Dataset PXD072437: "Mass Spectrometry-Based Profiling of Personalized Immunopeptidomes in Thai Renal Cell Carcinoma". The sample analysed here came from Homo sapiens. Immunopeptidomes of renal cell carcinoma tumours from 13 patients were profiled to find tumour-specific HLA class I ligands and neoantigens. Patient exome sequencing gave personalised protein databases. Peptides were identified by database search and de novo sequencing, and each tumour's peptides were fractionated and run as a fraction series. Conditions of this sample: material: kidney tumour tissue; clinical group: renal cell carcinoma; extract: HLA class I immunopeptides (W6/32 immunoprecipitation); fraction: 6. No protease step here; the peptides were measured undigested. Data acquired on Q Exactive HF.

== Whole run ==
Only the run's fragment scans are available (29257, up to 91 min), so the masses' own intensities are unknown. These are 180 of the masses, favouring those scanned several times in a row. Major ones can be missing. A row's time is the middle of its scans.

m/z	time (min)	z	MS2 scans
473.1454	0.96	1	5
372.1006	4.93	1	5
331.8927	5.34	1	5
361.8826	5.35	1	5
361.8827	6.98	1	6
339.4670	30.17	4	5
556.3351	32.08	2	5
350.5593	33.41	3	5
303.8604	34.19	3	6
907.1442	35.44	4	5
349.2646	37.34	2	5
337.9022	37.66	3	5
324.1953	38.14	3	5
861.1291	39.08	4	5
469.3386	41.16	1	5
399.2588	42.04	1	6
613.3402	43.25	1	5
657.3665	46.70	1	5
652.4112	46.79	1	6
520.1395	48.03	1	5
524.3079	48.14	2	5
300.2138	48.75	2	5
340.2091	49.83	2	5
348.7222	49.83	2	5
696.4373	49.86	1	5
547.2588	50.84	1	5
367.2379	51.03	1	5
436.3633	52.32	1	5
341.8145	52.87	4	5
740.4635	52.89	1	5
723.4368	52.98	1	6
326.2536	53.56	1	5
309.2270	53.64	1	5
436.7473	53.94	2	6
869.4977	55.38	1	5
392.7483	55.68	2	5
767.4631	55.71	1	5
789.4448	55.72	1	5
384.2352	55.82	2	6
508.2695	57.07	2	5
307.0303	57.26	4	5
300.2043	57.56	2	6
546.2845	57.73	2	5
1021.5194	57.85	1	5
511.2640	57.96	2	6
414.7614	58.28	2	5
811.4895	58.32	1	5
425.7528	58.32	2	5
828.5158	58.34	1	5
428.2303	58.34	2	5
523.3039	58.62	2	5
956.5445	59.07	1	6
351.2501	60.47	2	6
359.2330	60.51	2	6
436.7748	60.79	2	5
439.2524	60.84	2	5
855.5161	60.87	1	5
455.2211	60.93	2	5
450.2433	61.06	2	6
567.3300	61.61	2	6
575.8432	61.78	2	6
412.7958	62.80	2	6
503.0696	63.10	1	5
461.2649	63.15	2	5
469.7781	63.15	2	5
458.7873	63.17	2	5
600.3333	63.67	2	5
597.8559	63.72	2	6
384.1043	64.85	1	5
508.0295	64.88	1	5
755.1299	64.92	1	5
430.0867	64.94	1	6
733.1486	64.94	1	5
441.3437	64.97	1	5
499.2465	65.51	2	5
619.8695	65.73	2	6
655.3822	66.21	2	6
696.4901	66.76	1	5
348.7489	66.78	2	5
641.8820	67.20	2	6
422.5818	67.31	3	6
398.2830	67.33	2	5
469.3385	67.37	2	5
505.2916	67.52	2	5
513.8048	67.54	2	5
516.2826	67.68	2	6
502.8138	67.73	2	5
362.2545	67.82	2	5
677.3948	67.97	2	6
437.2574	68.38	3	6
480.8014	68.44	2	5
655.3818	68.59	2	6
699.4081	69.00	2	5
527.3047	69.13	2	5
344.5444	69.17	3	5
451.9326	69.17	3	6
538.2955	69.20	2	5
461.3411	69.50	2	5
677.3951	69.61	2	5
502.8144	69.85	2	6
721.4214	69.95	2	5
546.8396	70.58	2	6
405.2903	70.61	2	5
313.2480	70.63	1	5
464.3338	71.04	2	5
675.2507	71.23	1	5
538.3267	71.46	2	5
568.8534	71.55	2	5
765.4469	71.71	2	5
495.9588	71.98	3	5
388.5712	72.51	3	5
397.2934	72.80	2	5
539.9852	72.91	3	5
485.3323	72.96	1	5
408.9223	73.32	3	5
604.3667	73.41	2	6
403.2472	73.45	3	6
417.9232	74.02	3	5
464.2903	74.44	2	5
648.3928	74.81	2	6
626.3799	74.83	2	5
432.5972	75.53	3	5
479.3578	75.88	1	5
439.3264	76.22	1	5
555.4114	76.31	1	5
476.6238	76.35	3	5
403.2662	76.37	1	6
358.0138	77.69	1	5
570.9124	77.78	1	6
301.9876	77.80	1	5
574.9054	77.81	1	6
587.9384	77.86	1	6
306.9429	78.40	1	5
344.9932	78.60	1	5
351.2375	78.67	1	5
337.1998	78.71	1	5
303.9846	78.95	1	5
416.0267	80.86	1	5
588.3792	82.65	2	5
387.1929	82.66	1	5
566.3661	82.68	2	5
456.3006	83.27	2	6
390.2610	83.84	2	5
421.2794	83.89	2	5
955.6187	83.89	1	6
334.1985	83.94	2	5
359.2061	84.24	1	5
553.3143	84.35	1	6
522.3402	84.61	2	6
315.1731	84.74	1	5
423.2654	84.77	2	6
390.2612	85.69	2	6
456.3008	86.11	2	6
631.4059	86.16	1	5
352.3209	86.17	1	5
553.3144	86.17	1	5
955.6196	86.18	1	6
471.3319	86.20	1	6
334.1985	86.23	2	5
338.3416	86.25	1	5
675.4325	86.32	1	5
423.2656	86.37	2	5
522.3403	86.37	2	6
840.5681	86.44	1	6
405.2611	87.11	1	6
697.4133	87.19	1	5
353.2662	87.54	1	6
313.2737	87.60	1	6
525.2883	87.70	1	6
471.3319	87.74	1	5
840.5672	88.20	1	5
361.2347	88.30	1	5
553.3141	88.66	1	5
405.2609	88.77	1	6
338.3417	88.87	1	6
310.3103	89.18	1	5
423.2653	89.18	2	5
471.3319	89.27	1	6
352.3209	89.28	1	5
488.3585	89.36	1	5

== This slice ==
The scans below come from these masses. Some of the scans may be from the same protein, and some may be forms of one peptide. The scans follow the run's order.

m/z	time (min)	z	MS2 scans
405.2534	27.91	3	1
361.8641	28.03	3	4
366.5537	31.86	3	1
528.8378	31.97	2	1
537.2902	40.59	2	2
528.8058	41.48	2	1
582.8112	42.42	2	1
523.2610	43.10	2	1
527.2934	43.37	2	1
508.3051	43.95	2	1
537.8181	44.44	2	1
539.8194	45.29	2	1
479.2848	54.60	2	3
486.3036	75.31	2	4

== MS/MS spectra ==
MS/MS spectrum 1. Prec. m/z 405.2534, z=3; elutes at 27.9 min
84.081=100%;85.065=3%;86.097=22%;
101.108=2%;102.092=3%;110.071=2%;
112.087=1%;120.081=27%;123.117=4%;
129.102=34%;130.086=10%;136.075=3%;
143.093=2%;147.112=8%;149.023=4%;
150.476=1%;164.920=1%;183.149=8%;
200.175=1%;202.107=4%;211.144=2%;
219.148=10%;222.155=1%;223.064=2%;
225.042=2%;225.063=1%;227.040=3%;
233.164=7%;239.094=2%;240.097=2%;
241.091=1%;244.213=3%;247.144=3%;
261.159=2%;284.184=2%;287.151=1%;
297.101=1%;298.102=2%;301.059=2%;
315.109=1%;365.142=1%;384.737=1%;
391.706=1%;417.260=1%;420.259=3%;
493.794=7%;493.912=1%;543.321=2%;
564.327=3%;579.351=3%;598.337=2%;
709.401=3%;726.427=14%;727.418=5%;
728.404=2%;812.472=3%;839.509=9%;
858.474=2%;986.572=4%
Peak annotations: y1 +K = 147.11, y4 +RYL = 579.35, y5 +F = 726.43, y6 +I = 839.51, y6 2+ = 420.26, y7 +F = 986.57, y7 2+ = 493.79, y8 2+ +V = 543.32, y1-H2O = 129.10, y1-NH3 = 130.09, y5-NH3 = 709.40, b2-NH3 = 211.14, a1 = 101.11, a2 = 200.18, internal-IFR = 417.26, internal-FIFR = 564.33, K-NH3 immonium = 84.08, L/I immonium = 86.10, R-NH3 immonium = 112.09, F immonium = 120.08, Y immonium = 136.08
Leading candidate: KVFIFRYLK (99%)
Protein: Protein MMS22-like (MMS22L, Q6ZRQ5)

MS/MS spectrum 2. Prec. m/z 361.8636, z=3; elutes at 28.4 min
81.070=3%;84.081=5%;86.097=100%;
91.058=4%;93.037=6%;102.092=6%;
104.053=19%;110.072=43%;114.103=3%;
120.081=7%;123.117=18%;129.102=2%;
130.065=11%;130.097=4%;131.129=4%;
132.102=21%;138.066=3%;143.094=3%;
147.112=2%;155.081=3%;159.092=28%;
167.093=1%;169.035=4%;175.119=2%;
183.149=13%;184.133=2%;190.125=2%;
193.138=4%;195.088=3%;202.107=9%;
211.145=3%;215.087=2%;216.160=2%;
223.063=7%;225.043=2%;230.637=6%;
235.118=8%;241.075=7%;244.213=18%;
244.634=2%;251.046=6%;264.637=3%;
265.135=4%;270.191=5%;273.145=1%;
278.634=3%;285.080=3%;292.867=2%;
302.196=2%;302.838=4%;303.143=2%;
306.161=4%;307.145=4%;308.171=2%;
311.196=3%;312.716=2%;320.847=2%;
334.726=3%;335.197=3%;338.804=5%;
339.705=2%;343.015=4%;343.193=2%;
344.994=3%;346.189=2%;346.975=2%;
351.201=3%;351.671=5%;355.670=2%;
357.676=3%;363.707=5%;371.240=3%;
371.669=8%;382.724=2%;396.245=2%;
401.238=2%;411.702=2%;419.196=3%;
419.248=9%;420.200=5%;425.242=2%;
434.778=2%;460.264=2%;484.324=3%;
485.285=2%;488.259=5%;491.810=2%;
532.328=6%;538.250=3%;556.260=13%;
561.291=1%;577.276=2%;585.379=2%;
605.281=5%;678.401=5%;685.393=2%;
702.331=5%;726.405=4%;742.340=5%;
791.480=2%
Peak annotations: y1 +I = 132.10, b2 +HP = 235.12, b5 +PSH = 556.26, b5 2+ = 278.63, b6 +W = 742.34, b6 2+ = 371.67, b7 2+ +P = 420.20, b5-H2O = 538.25, internal-PL-CO = 183.15, internal-PL = 211.15, internal-PPSHW = 605.28, internal-PPSHWP = 702.33, L/I immonium = 86.10, H immonium = 110.07, W immonium = 159.09
Leading candidate: HPPSHWPLI (99%)
Protein: Catenin beta-1 (CTNNB1, P35222)

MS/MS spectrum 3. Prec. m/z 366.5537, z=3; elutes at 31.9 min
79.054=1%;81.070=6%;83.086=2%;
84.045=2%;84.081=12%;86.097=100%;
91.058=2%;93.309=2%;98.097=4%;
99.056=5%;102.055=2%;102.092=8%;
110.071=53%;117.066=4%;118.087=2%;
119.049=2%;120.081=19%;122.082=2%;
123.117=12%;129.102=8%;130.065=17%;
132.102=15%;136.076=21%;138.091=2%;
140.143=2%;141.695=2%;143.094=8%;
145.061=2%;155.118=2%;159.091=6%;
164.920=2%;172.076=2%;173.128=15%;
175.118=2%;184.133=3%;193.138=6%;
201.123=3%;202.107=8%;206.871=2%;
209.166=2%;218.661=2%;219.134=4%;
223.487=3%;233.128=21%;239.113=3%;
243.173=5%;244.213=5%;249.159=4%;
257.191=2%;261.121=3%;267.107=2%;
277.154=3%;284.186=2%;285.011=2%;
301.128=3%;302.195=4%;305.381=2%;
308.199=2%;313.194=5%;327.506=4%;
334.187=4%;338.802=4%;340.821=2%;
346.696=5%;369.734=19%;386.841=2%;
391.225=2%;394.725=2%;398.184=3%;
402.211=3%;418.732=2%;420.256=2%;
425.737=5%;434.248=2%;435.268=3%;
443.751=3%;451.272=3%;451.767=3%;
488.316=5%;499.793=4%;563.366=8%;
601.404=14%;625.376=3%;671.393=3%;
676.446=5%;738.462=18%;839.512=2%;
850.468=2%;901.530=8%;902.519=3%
Peak annotations: y1 +I = 132.10, y2 +S = 219.13, y4 +RL = 488.32, y5 +I = 601.40, y6 +H = 738.46, y6 2+ = 369.73, y7 +Y = 901.53, y7 2+ = 451.27, y8 2+ +P = 499.79, y2-H2O = 201.12, internal-PY-CO = 233.13, internal-PY = 261.12, internal-YH = 301.13, internal-PYH = 398.18, L/I immonium = 86.10, H immonium = 110.07, Y immonium = 136.08
Leading candidate: VPYHIRLSI (99%)
Protein: DNA polymerase epsilon catalytic subunit A (POLE, Q07864)

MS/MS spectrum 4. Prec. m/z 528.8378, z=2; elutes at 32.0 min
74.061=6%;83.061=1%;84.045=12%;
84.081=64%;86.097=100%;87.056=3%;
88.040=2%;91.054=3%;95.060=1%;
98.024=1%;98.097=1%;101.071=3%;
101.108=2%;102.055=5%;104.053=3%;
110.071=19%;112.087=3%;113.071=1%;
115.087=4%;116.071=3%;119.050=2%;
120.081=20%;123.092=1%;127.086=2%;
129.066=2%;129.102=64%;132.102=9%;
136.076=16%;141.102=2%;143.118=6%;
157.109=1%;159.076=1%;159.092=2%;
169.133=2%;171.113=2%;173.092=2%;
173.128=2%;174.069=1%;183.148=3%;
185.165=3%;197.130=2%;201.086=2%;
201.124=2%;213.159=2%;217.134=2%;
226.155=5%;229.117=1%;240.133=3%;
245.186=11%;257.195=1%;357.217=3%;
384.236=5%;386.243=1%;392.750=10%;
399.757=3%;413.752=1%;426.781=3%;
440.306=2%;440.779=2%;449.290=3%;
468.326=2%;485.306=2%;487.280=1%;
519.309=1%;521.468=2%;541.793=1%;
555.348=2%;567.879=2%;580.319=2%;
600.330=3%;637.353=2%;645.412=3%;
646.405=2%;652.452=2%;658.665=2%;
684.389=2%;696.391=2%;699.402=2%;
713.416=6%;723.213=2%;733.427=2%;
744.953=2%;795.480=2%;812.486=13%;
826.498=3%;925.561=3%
Peak annotations: y1 +L = 132.10, y2 +L = 245.19, b3 +KEK = 386.24, b4 +V = 485.31, b5 +D = 600.33, b6 +L = 713.42, b6 2+ = 357.22, b7 +V = 812.49, b8 +L = 925.56, b2-H2O = 240.13, b6-NH3 = 696.39, a1 = 101.11, E-H2O immonium = 84.05, K-NH3 immonium = 84.08, L/I immonium = 86.10, D immonium = 88.04, E immonium = 102.06
Leading candidate: KEKVDLVLL (99%)
Protein: Electron transfer flavoprotein subunit beta (ETFB, P38117)

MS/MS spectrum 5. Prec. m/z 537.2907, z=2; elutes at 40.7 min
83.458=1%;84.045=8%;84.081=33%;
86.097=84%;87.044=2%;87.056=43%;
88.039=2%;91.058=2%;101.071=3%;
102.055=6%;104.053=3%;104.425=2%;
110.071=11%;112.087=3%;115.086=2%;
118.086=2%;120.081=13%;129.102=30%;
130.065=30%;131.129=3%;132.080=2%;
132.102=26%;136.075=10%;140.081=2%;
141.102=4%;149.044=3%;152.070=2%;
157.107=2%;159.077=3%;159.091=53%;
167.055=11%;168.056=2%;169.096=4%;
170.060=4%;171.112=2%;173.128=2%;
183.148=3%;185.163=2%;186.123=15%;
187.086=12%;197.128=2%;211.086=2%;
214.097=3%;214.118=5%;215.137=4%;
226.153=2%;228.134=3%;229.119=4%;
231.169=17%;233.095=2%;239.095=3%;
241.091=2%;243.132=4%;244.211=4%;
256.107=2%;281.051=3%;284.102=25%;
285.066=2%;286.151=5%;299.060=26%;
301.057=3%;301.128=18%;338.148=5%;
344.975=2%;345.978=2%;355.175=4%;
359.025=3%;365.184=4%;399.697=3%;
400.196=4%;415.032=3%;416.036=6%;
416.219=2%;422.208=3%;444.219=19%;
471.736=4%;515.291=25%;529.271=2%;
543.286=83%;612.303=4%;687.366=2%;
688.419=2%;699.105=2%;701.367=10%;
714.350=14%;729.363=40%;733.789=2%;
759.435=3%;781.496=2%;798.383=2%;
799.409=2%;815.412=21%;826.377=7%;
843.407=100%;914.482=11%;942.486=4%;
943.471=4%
Peak annotations: y1 +L = 132.10, y2 +V = 231.17, b2 +RE = 286.15, b4 +SA = 444.22, b5 +V = 543.29, b6 +W = 729.36, b6 2+ = 365.18, b7 +N = 843.41, b7 2+ = 422.21, b8 2+ +V = 471.74, b3-H2O = 355.18, b4-NH3 2+ = 214.10, b7-NH3 = 826.38, a5 = 515.29, a6 = 701.37, a7 = 815.41, internal-SA = 159.08, internal-AV = 171.11, internal-NV-CO = 186.12, internal-NV = 214.12, internal-WN = 301.13, internal-VWN = 400.20, E-H2O immonium = 84.05, L/I immonium = 86.10, N immonium = 87.06, E immonium = 102.06, R-NH3 immonium = 112.09, W immonium = 159.09
Leading candidate: RESAVWNVL (99%)
Protein: Necdin (NDN, Q99608)

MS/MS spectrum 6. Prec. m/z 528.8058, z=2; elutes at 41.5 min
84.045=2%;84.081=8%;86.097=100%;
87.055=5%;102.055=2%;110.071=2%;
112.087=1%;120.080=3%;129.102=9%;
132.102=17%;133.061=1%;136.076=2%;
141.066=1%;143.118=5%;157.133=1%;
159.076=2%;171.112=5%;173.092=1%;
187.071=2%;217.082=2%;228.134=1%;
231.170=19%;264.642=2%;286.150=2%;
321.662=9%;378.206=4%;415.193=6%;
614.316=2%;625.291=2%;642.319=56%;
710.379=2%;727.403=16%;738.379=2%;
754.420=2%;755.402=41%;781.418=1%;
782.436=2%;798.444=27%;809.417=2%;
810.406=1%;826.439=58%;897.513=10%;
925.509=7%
Peak annotations: y1 +L = 132.10, y2 +V = 231.17, b2 +RE = 286.15, b3 +E = 415.19, b4 2+ +L = 264.64, b5 +N = 642.32, b5 2+ = 321.66, b6 +L = 755.40, b6 2+ = 378.21, b7 +A = 826.44, b8 +V = 925.51, b5-NH3 = 625.29, b6-NH3 = 738.38, b7-NH3 = 809.42, a6 = 727.40, a7 = 798.44, a8 = 897.51, internal-AV-CO = 143.12, internal-AV = 171.11, internal-LN = 228.13, E-H2O immonium = 84.05, L/I immonium = 86.10, N immonium = 87.06, E immonium = 102.06, R-NH3 immonium = 112.09
Leading candidate: REELNLAVL (99%)
Protein: Cytohesin-2 (CYTH2, Q99418)

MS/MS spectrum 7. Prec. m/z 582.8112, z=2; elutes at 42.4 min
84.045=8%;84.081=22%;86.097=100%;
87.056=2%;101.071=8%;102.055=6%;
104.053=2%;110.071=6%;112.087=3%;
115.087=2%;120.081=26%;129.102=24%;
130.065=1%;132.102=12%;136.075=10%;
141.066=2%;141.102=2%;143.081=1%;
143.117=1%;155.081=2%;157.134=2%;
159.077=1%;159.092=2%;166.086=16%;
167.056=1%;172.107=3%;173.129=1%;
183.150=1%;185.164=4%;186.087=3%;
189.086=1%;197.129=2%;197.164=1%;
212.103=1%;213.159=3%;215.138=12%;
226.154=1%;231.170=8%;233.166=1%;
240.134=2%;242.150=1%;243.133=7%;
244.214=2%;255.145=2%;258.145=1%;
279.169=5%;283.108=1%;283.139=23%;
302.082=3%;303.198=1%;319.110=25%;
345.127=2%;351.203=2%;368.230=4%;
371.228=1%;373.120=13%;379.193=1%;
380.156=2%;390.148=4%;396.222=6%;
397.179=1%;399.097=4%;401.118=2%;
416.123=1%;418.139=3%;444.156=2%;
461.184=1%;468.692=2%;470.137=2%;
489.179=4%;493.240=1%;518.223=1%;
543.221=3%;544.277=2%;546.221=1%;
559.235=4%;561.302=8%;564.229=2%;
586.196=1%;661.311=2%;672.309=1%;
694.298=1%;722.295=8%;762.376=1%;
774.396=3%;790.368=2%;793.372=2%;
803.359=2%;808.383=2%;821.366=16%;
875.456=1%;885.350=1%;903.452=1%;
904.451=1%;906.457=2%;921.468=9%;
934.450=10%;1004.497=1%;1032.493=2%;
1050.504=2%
Peak annotations: y1 +L = 132.10, y2 +V = 231.17, b2 +KE = 258.15, b5 +EGD = 559.24, b6 +Y = 722.30, b7 +V = 821.37, b8 +L = 934.45, y2-H2O = 213.16, b2-H2O = 240.13, b7-H2O = 803.36, a7 = 793.37, a8 = 906.46, E-H2O immonium = 84.05, K-NH3 immonium = 84.08, L/I immonium = 86.10, E immonium = 102.06, Y immonium = 136.08
Leading candidate: KEEGDYVLVL (99%)
Protein: Malectin (MLEC, Q14165)

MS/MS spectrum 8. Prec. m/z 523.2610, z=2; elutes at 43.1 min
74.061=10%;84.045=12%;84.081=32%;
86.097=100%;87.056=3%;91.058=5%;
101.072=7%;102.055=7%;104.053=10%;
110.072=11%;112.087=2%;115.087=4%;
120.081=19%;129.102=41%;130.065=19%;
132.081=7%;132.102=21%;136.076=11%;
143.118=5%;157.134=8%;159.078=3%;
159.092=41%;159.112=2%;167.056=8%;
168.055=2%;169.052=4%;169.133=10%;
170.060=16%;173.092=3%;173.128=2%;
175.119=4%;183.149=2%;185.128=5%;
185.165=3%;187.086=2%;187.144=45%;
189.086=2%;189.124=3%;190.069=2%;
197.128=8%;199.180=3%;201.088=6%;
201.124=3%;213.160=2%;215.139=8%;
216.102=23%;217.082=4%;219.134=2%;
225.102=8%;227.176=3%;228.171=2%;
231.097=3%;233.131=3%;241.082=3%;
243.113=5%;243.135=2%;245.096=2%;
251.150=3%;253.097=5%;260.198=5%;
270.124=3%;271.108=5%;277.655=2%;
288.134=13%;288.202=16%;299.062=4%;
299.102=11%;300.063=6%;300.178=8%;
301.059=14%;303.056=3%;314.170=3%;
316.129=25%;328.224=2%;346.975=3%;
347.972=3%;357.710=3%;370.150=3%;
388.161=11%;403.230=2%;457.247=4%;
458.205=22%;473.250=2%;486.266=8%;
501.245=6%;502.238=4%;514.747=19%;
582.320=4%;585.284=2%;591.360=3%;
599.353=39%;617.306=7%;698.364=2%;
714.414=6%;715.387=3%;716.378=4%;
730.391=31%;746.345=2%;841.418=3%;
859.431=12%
Peak annotations: y1 +L = 132.10, y2 +R = 288.20, y3 +D = 403.23, y5 +PV = 599.35, y5 2+ = 300.18, y6 +M = 730.39, y7 +E = 859.43, b2 +WE = 316.13, y5-NH3 = 582.32, y7-H2O = 841.42, a2 = 288.13, parent-NH3 2+ = 514.75, E-H2O immonium = 84.05, L/I immonium = 86.10, E immonium = 102.06, M immonium = 104.05, R-NH3 immonium = 112.09, W immonium = 159.09
Leading candidate: WEMPVDRL (99%)
Protein: Ankyrin repeat domain-containing protein 12 (ANKRD12, Q6UB98)

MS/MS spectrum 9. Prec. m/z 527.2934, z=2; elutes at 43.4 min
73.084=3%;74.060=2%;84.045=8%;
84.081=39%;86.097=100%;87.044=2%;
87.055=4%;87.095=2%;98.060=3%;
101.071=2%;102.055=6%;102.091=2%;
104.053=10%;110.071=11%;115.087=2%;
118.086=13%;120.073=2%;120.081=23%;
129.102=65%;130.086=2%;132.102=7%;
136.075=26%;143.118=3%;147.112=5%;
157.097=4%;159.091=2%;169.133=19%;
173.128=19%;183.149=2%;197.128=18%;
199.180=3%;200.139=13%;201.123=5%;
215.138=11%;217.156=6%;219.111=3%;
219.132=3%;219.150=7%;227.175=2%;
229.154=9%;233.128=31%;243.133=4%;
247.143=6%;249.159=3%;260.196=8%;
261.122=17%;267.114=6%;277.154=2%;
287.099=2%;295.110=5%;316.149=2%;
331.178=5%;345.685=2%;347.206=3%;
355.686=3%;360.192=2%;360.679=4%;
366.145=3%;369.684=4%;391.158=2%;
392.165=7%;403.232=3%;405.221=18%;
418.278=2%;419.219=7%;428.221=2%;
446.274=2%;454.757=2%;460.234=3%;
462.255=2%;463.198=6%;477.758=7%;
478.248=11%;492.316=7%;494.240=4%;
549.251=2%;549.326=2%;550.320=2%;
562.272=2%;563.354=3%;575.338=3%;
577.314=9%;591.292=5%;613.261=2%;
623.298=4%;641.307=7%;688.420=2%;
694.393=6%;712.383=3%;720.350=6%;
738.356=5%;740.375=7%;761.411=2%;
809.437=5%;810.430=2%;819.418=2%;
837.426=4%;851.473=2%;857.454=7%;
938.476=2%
Peak annotations: y1 +V = 118.09, y2 +V = 217.16, y4 +KF = 492.32, y5 +A = 563.35, y6 +M = 694.39, y7 +Y = 857.45, y8 2+ +P = 477.76, b2 +VP = 197.13, b3 +Y = 360.19, b5 +MA = 562.27, b6 2+ +K = 345.69, b7 +F = 837.43, b7 2+ = 419.22, b7-H2O = 819.42, b8-NH3 2+ = 460.23, a2 = 169.13, a7 = 809.44, internal-MAK = 331.18, internal-AKF = 347.21, internal-YMA = 366.15, internal-PYM = 392.17, internal-AKFV = 446.27, internal-PYMA = 463.20, internal-MAKF = 478.25, internal-YMAK = 494.24, internal-PYMAK = 591.29, K-NH3 immonium = 84.08, M immonium = 104.05, F immonium = 120.08, Y immonium = 136.08
Leading candidate: VPYMAKFVV (99%)
Protein: Ankyrin-2 (ANK2, Q01484) (or a close relative)

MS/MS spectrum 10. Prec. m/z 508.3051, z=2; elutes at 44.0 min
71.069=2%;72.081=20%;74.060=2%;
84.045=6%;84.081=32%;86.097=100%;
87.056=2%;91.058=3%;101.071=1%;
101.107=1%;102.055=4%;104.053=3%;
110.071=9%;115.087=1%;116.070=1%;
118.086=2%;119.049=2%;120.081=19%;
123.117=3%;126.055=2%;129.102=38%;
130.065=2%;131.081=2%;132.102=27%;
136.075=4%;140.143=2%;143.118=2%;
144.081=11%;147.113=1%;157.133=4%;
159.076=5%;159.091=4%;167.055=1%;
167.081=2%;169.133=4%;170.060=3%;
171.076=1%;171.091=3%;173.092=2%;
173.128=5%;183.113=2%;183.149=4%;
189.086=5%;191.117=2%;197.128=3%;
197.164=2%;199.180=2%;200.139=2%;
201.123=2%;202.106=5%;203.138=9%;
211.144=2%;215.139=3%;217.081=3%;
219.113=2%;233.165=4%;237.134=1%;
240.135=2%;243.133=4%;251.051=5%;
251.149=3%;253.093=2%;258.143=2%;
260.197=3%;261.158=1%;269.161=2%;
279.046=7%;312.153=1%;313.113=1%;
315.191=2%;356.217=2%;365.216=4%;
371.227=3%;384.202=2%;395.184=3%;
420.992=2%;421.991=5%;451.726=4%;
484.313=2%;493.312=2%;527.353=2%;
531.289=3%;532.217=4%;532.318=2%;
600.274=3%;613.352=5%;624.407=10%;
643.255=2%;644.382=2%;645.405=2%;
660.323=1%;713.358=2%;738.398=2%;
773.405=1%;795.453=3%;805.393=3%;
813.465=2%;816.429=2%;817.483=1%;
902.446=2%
Peak annotations: y1 +L = 132.10, y2 +A = 203.14, b2 +KE = 258.14, b3 +I = 371.23, b4 +L = 484.31, b5 +E = 613.35, b7 +LS = 813.47, b2-H2O = 240.14, b7-H2O = 795.45, a1 = 101.11, internal-EIL = 356.22, E-H2O immonium = 84.05, K-NH3 immonium = 84.08, L/I immonium = 86.10, E immonium = 102.06
Leading candidate: KEILELSAL (99%)
Protein: TBC1 domain family member 2B (TBC1D2B, Q9UPU7)

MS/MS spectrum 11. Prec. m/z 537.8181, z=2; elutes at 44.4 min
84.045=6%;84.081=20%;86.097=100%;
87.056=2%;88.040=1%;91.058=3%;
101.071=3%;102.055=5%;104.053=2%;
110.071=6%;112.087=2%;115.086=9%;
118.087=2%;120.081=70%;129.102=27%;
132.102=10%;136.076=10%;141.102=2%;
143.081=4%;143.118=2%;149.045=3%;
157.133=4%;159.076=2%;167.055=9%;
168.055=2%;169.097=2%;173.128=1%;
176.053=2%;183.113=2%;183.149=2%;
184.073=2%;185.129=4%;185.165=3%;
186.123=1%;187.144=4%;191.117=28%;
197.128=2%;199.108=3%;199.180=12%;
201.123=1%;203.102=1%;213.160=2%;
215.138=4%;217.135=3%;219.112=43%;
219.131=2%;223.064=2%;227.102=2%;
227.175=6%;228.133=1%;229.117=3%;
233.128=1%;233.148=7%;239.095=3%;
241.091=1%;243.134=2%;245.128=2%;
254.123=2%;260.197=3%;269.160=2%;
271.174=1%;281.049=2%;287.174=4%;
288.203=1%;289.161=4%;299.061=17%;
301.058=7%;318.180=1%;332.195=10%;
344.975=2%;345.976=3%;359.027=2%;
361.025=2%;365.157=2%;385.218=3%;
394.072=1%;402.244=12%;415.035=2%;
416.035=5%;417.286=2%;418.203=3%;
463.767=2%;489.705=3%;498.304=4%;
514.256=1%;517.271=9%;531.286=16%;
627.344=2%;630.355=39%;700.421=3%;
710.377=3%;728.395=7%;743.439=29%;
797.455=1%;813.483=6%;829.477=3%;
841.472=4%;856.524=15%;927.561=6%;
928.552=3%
Peak annotations: y1 +I = 132.10, y2 +R = 288.20, y3 +N = 402.24, y4 +E = 531.29, y5 +V = 630.36, y6 +L = 743.44, y7 +L = 856.52, y8 +A = 927.56, b2 +FA = 219.11, b3 +L = 332.20, y2-NH3 = 271.17, y3-NH3 = 385.22, y4-NH3 = 514.26, a2 = 191.12, internal-AL-CO = 157.13, internal-AL = 185.13, internal-LV-CO = 185.17, internal-LL-CO = 199.18, internal-VE-CO = 201.12, internal-LV = 213.16, internal-LL = 227.18, internal-VE = 229.12, E-H2O immonium = 84.05, L/I immonium = 86.10, N immonium = 87.06, E immonium = 102.06, R-NH3 immonium = 112.09, F immonium = 120.08
Leading candidate: FALLVENRI (99%)
Protein: Proteasome assembly chaperone 4 (PSMG4, Q5JS54)

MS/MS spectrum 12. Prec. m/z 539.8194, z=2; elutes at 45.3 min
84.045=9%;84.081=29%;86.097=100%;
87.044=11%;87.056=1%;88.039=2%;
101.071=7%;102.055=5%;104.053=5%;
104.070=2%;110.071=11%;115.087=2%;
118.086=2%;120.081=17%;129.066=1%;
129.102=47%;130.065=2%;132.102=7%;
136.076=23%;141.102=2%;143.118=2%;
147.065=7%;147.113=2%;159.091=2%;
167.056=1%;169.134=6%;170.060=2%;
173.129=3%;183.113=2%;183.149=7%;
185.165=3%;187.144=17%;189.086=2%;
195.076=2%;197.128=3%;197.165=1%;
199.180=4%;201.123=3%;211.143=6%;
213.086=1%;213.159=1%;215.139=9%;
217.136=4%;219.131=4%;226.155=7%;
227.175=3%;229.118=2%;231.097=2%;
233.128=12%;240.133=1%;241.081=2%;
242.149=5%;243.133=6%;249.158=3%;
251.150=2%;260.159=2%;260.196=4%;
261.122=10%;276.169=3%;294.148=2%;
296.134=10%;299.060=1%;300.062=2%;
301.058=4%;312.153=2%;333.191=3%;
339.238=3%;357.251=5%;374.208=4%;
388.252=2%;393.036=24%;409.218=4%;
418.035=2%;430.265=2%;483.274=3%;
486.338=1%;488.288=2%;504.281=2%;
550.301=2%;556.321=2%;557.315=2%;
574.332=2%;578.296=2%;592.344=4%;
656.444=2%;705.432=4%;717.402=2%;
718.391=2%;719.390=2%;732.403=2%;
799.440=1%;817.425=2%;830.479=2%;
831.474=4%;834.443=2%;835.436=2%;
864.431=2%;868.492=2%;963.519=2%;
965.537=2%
Peak annotations: y1 +I = 132.10, y2 +Q = 260.16, y3 +K = 388.25, y5 +GF = 592.34, y6 +L = 705.43, y7 +Y = 868.49, y8 +P = 965.54, y8 2+ = 483.27, b2 +IP = 211.14, b3 +Y = 374.21, y2-H2O = 242.15, y2-NH3 = 243.13, a2 = 183.15, internal-GFK = 333.19, internal-PYLGF = 578.30, Q-NH3 immonium = 84.05, K-NH3 immonium = 84.08, L/I immonium = 86.10, Q immonium = 101.07, F immonium = 120.08, Y immonium = 136.08
Leading candidate: IPYLGFKQI (99%)
Protein: AT-rich interactive domain-containing protein 5B (ARID5B, Q14865)

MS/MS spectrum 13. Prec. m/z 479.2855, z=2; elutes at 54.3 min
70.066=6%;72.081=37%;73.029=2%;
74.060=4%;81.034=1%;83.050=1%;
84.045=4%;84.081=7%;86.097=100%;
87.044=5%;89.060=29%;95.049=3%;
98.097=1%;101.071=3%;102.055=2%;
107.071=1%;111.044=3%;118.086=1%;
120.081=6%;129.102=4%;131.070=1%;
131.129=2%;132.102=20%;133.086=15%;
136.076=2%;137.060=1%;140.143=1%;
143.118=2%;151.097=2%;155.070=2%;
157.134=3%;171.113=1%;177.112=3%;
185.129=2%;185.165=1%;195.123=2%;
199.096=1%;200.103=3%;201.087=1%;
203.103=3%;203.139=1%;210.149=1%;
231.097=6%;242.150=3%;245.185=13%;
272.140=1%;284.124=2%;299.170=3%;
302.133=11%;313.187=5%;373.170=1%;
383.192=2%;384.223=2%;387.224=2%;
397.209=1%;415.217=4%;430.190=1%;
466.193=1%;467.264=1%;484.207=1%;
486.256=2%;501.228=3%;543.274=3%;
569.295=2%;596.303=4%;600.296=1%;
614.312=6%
Peak annotations: y1 +L = 132.10, y2 +L = 245.19, b2 +TE = 231.10, b3 +A = 302.13, b4 +I = 415.22, b5 +Q = 543.27, b6 +A = 614.31, b3-H2O = 284.12, b4-H2O = 397.21, b6-H2O = 596.30, a1 = 74.06, a2 = 203.10, a4 = 387.22, internal-AV-CO = 143.12, internal-AI-CO = 157.13, internal-AV = 171.11, internal-AI = 185.13, internal-QA = 200.10, internal-EA = 201.09, internal-IQ = 242.15, internal-QAV = 299.17, internal-AIQ = 313.19, internal-AIQA = 384.22, V immonium = 72.08, E-H2O immonium = 84.05, L/I immonium = 86.10, Q immonium = 101.07, E immonium = 102.06
Leading candidate: TEAIQAVLL (99%)
Protein: WD repeat-containing protein 72 (WDR72, Q3MJ13)

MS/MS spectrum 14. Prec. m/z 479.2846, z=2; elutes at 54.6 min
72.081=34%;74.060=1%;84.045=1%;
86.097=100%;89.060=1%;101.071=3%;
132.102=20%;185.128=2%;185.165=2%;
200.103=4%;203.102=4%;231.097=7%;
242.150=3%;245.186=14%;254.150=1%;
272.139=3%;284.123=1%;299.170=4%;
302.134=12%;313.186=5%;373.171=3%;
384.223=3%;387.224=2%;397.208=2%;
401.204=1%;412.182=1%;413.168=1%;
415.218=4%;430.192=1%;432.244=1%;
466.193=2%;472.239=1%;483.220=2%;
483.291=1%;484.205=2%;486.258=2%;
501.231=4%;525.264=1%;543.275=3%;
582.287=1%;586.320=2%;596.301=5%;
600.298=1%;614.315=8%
The same precursor as scan 13 and at about the same time. The peaks in common include that scan's b2, b3, b4, b5, b6, y1 and y2.
Peak annotations: y1 +L = 132.10, y2 +L = 245.19, b2 +TE = 231.10, b3 +A = 302.13, b4 +I = 415.22, b5 +Q = 543.28, b6 +A = 614.32, b3-H2O = 284.12, b4-H2O = 397.21, b5-H2O = 525.26, b6-H2O = 596.30, a1 = 74.06, a2 = 203.10, a4 = 387.22, a6 = 586.32, internal-AI = 185.13, internal-QA = 200.10, internal-IQ = 242.15, internal-QAV = 299.17, internal-AIQ = 313.19, internal-AIQA = 384.22, V immonium = 72.08, E-H2O immonium = 84.05, L/I immonium = 86.10, Q immonium = 101.07
Leading candidate: TEAIQAVLL (99%)
Protein: WD repeat-containing protein 72 (WDR72, Q3MJ13)

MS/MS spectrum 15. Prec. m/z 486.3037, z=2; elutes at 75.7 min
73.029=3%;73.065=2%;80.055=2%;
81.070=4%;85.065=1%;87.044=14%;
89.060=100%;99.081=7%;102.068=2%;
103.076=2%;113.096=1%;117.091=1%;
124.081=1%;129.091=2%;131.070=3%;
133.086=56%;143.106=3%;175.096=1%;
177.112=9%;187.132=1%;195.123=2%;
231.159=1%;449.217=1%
Peak annotations: nothing assigned
Leading candidate: not identified

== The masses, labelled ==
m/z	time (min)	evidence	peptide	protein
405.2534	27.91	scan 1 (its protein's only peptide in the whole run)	KVFIFRYLK	MMS22L (rests on one peptide)
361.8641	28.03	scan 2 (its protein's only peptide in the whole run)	HPPSHWPLI	CTNNB1 (rests on one peptide)
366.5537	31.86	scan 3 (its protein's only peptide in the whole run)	VPYHIRLSI	POLE (rests on one peptide)
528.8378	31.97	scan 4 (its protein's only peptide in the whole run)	KEKVDLVLL	ETFB (rests on one peptide)
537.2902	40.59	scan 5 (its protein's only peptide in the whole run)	RESAVWNVL	NDN (rests on one peptide)
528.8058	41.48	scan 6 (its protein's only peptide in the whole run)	REELNLAVL	CYTH2 (rests on one peptide)
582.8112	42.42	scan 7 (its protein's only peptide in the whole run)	KEEGDYVLVL	MLEC (rests on one peptide)
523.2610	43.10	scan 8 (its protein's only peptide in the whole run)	WEMPVDRL	ANKRD12 (rests on one peptide)
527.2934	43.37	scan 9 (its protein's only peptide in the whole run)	VPYMAKFVV	ANK2 (or a close relative) (rests on one peptide)
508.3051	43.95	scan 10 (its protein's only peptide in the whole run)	KEILELSAL	TBC1D2B (rests on one peptide)
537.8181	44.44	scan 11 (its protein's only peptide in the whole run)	FALLVENRI	PSMG4 (rests on one peptide)
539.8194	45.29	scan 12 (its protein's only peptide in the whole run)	IPYLGFKQI	ARID5B (rests on one peptide)
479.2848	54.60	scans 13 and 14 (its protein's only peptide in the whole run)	TEAIQAVLL	WDR72 (rests on one peptide)
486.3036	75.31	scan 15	likely an ethoxylated polymer, one of a series 44.026 Da apart in neutral mass	-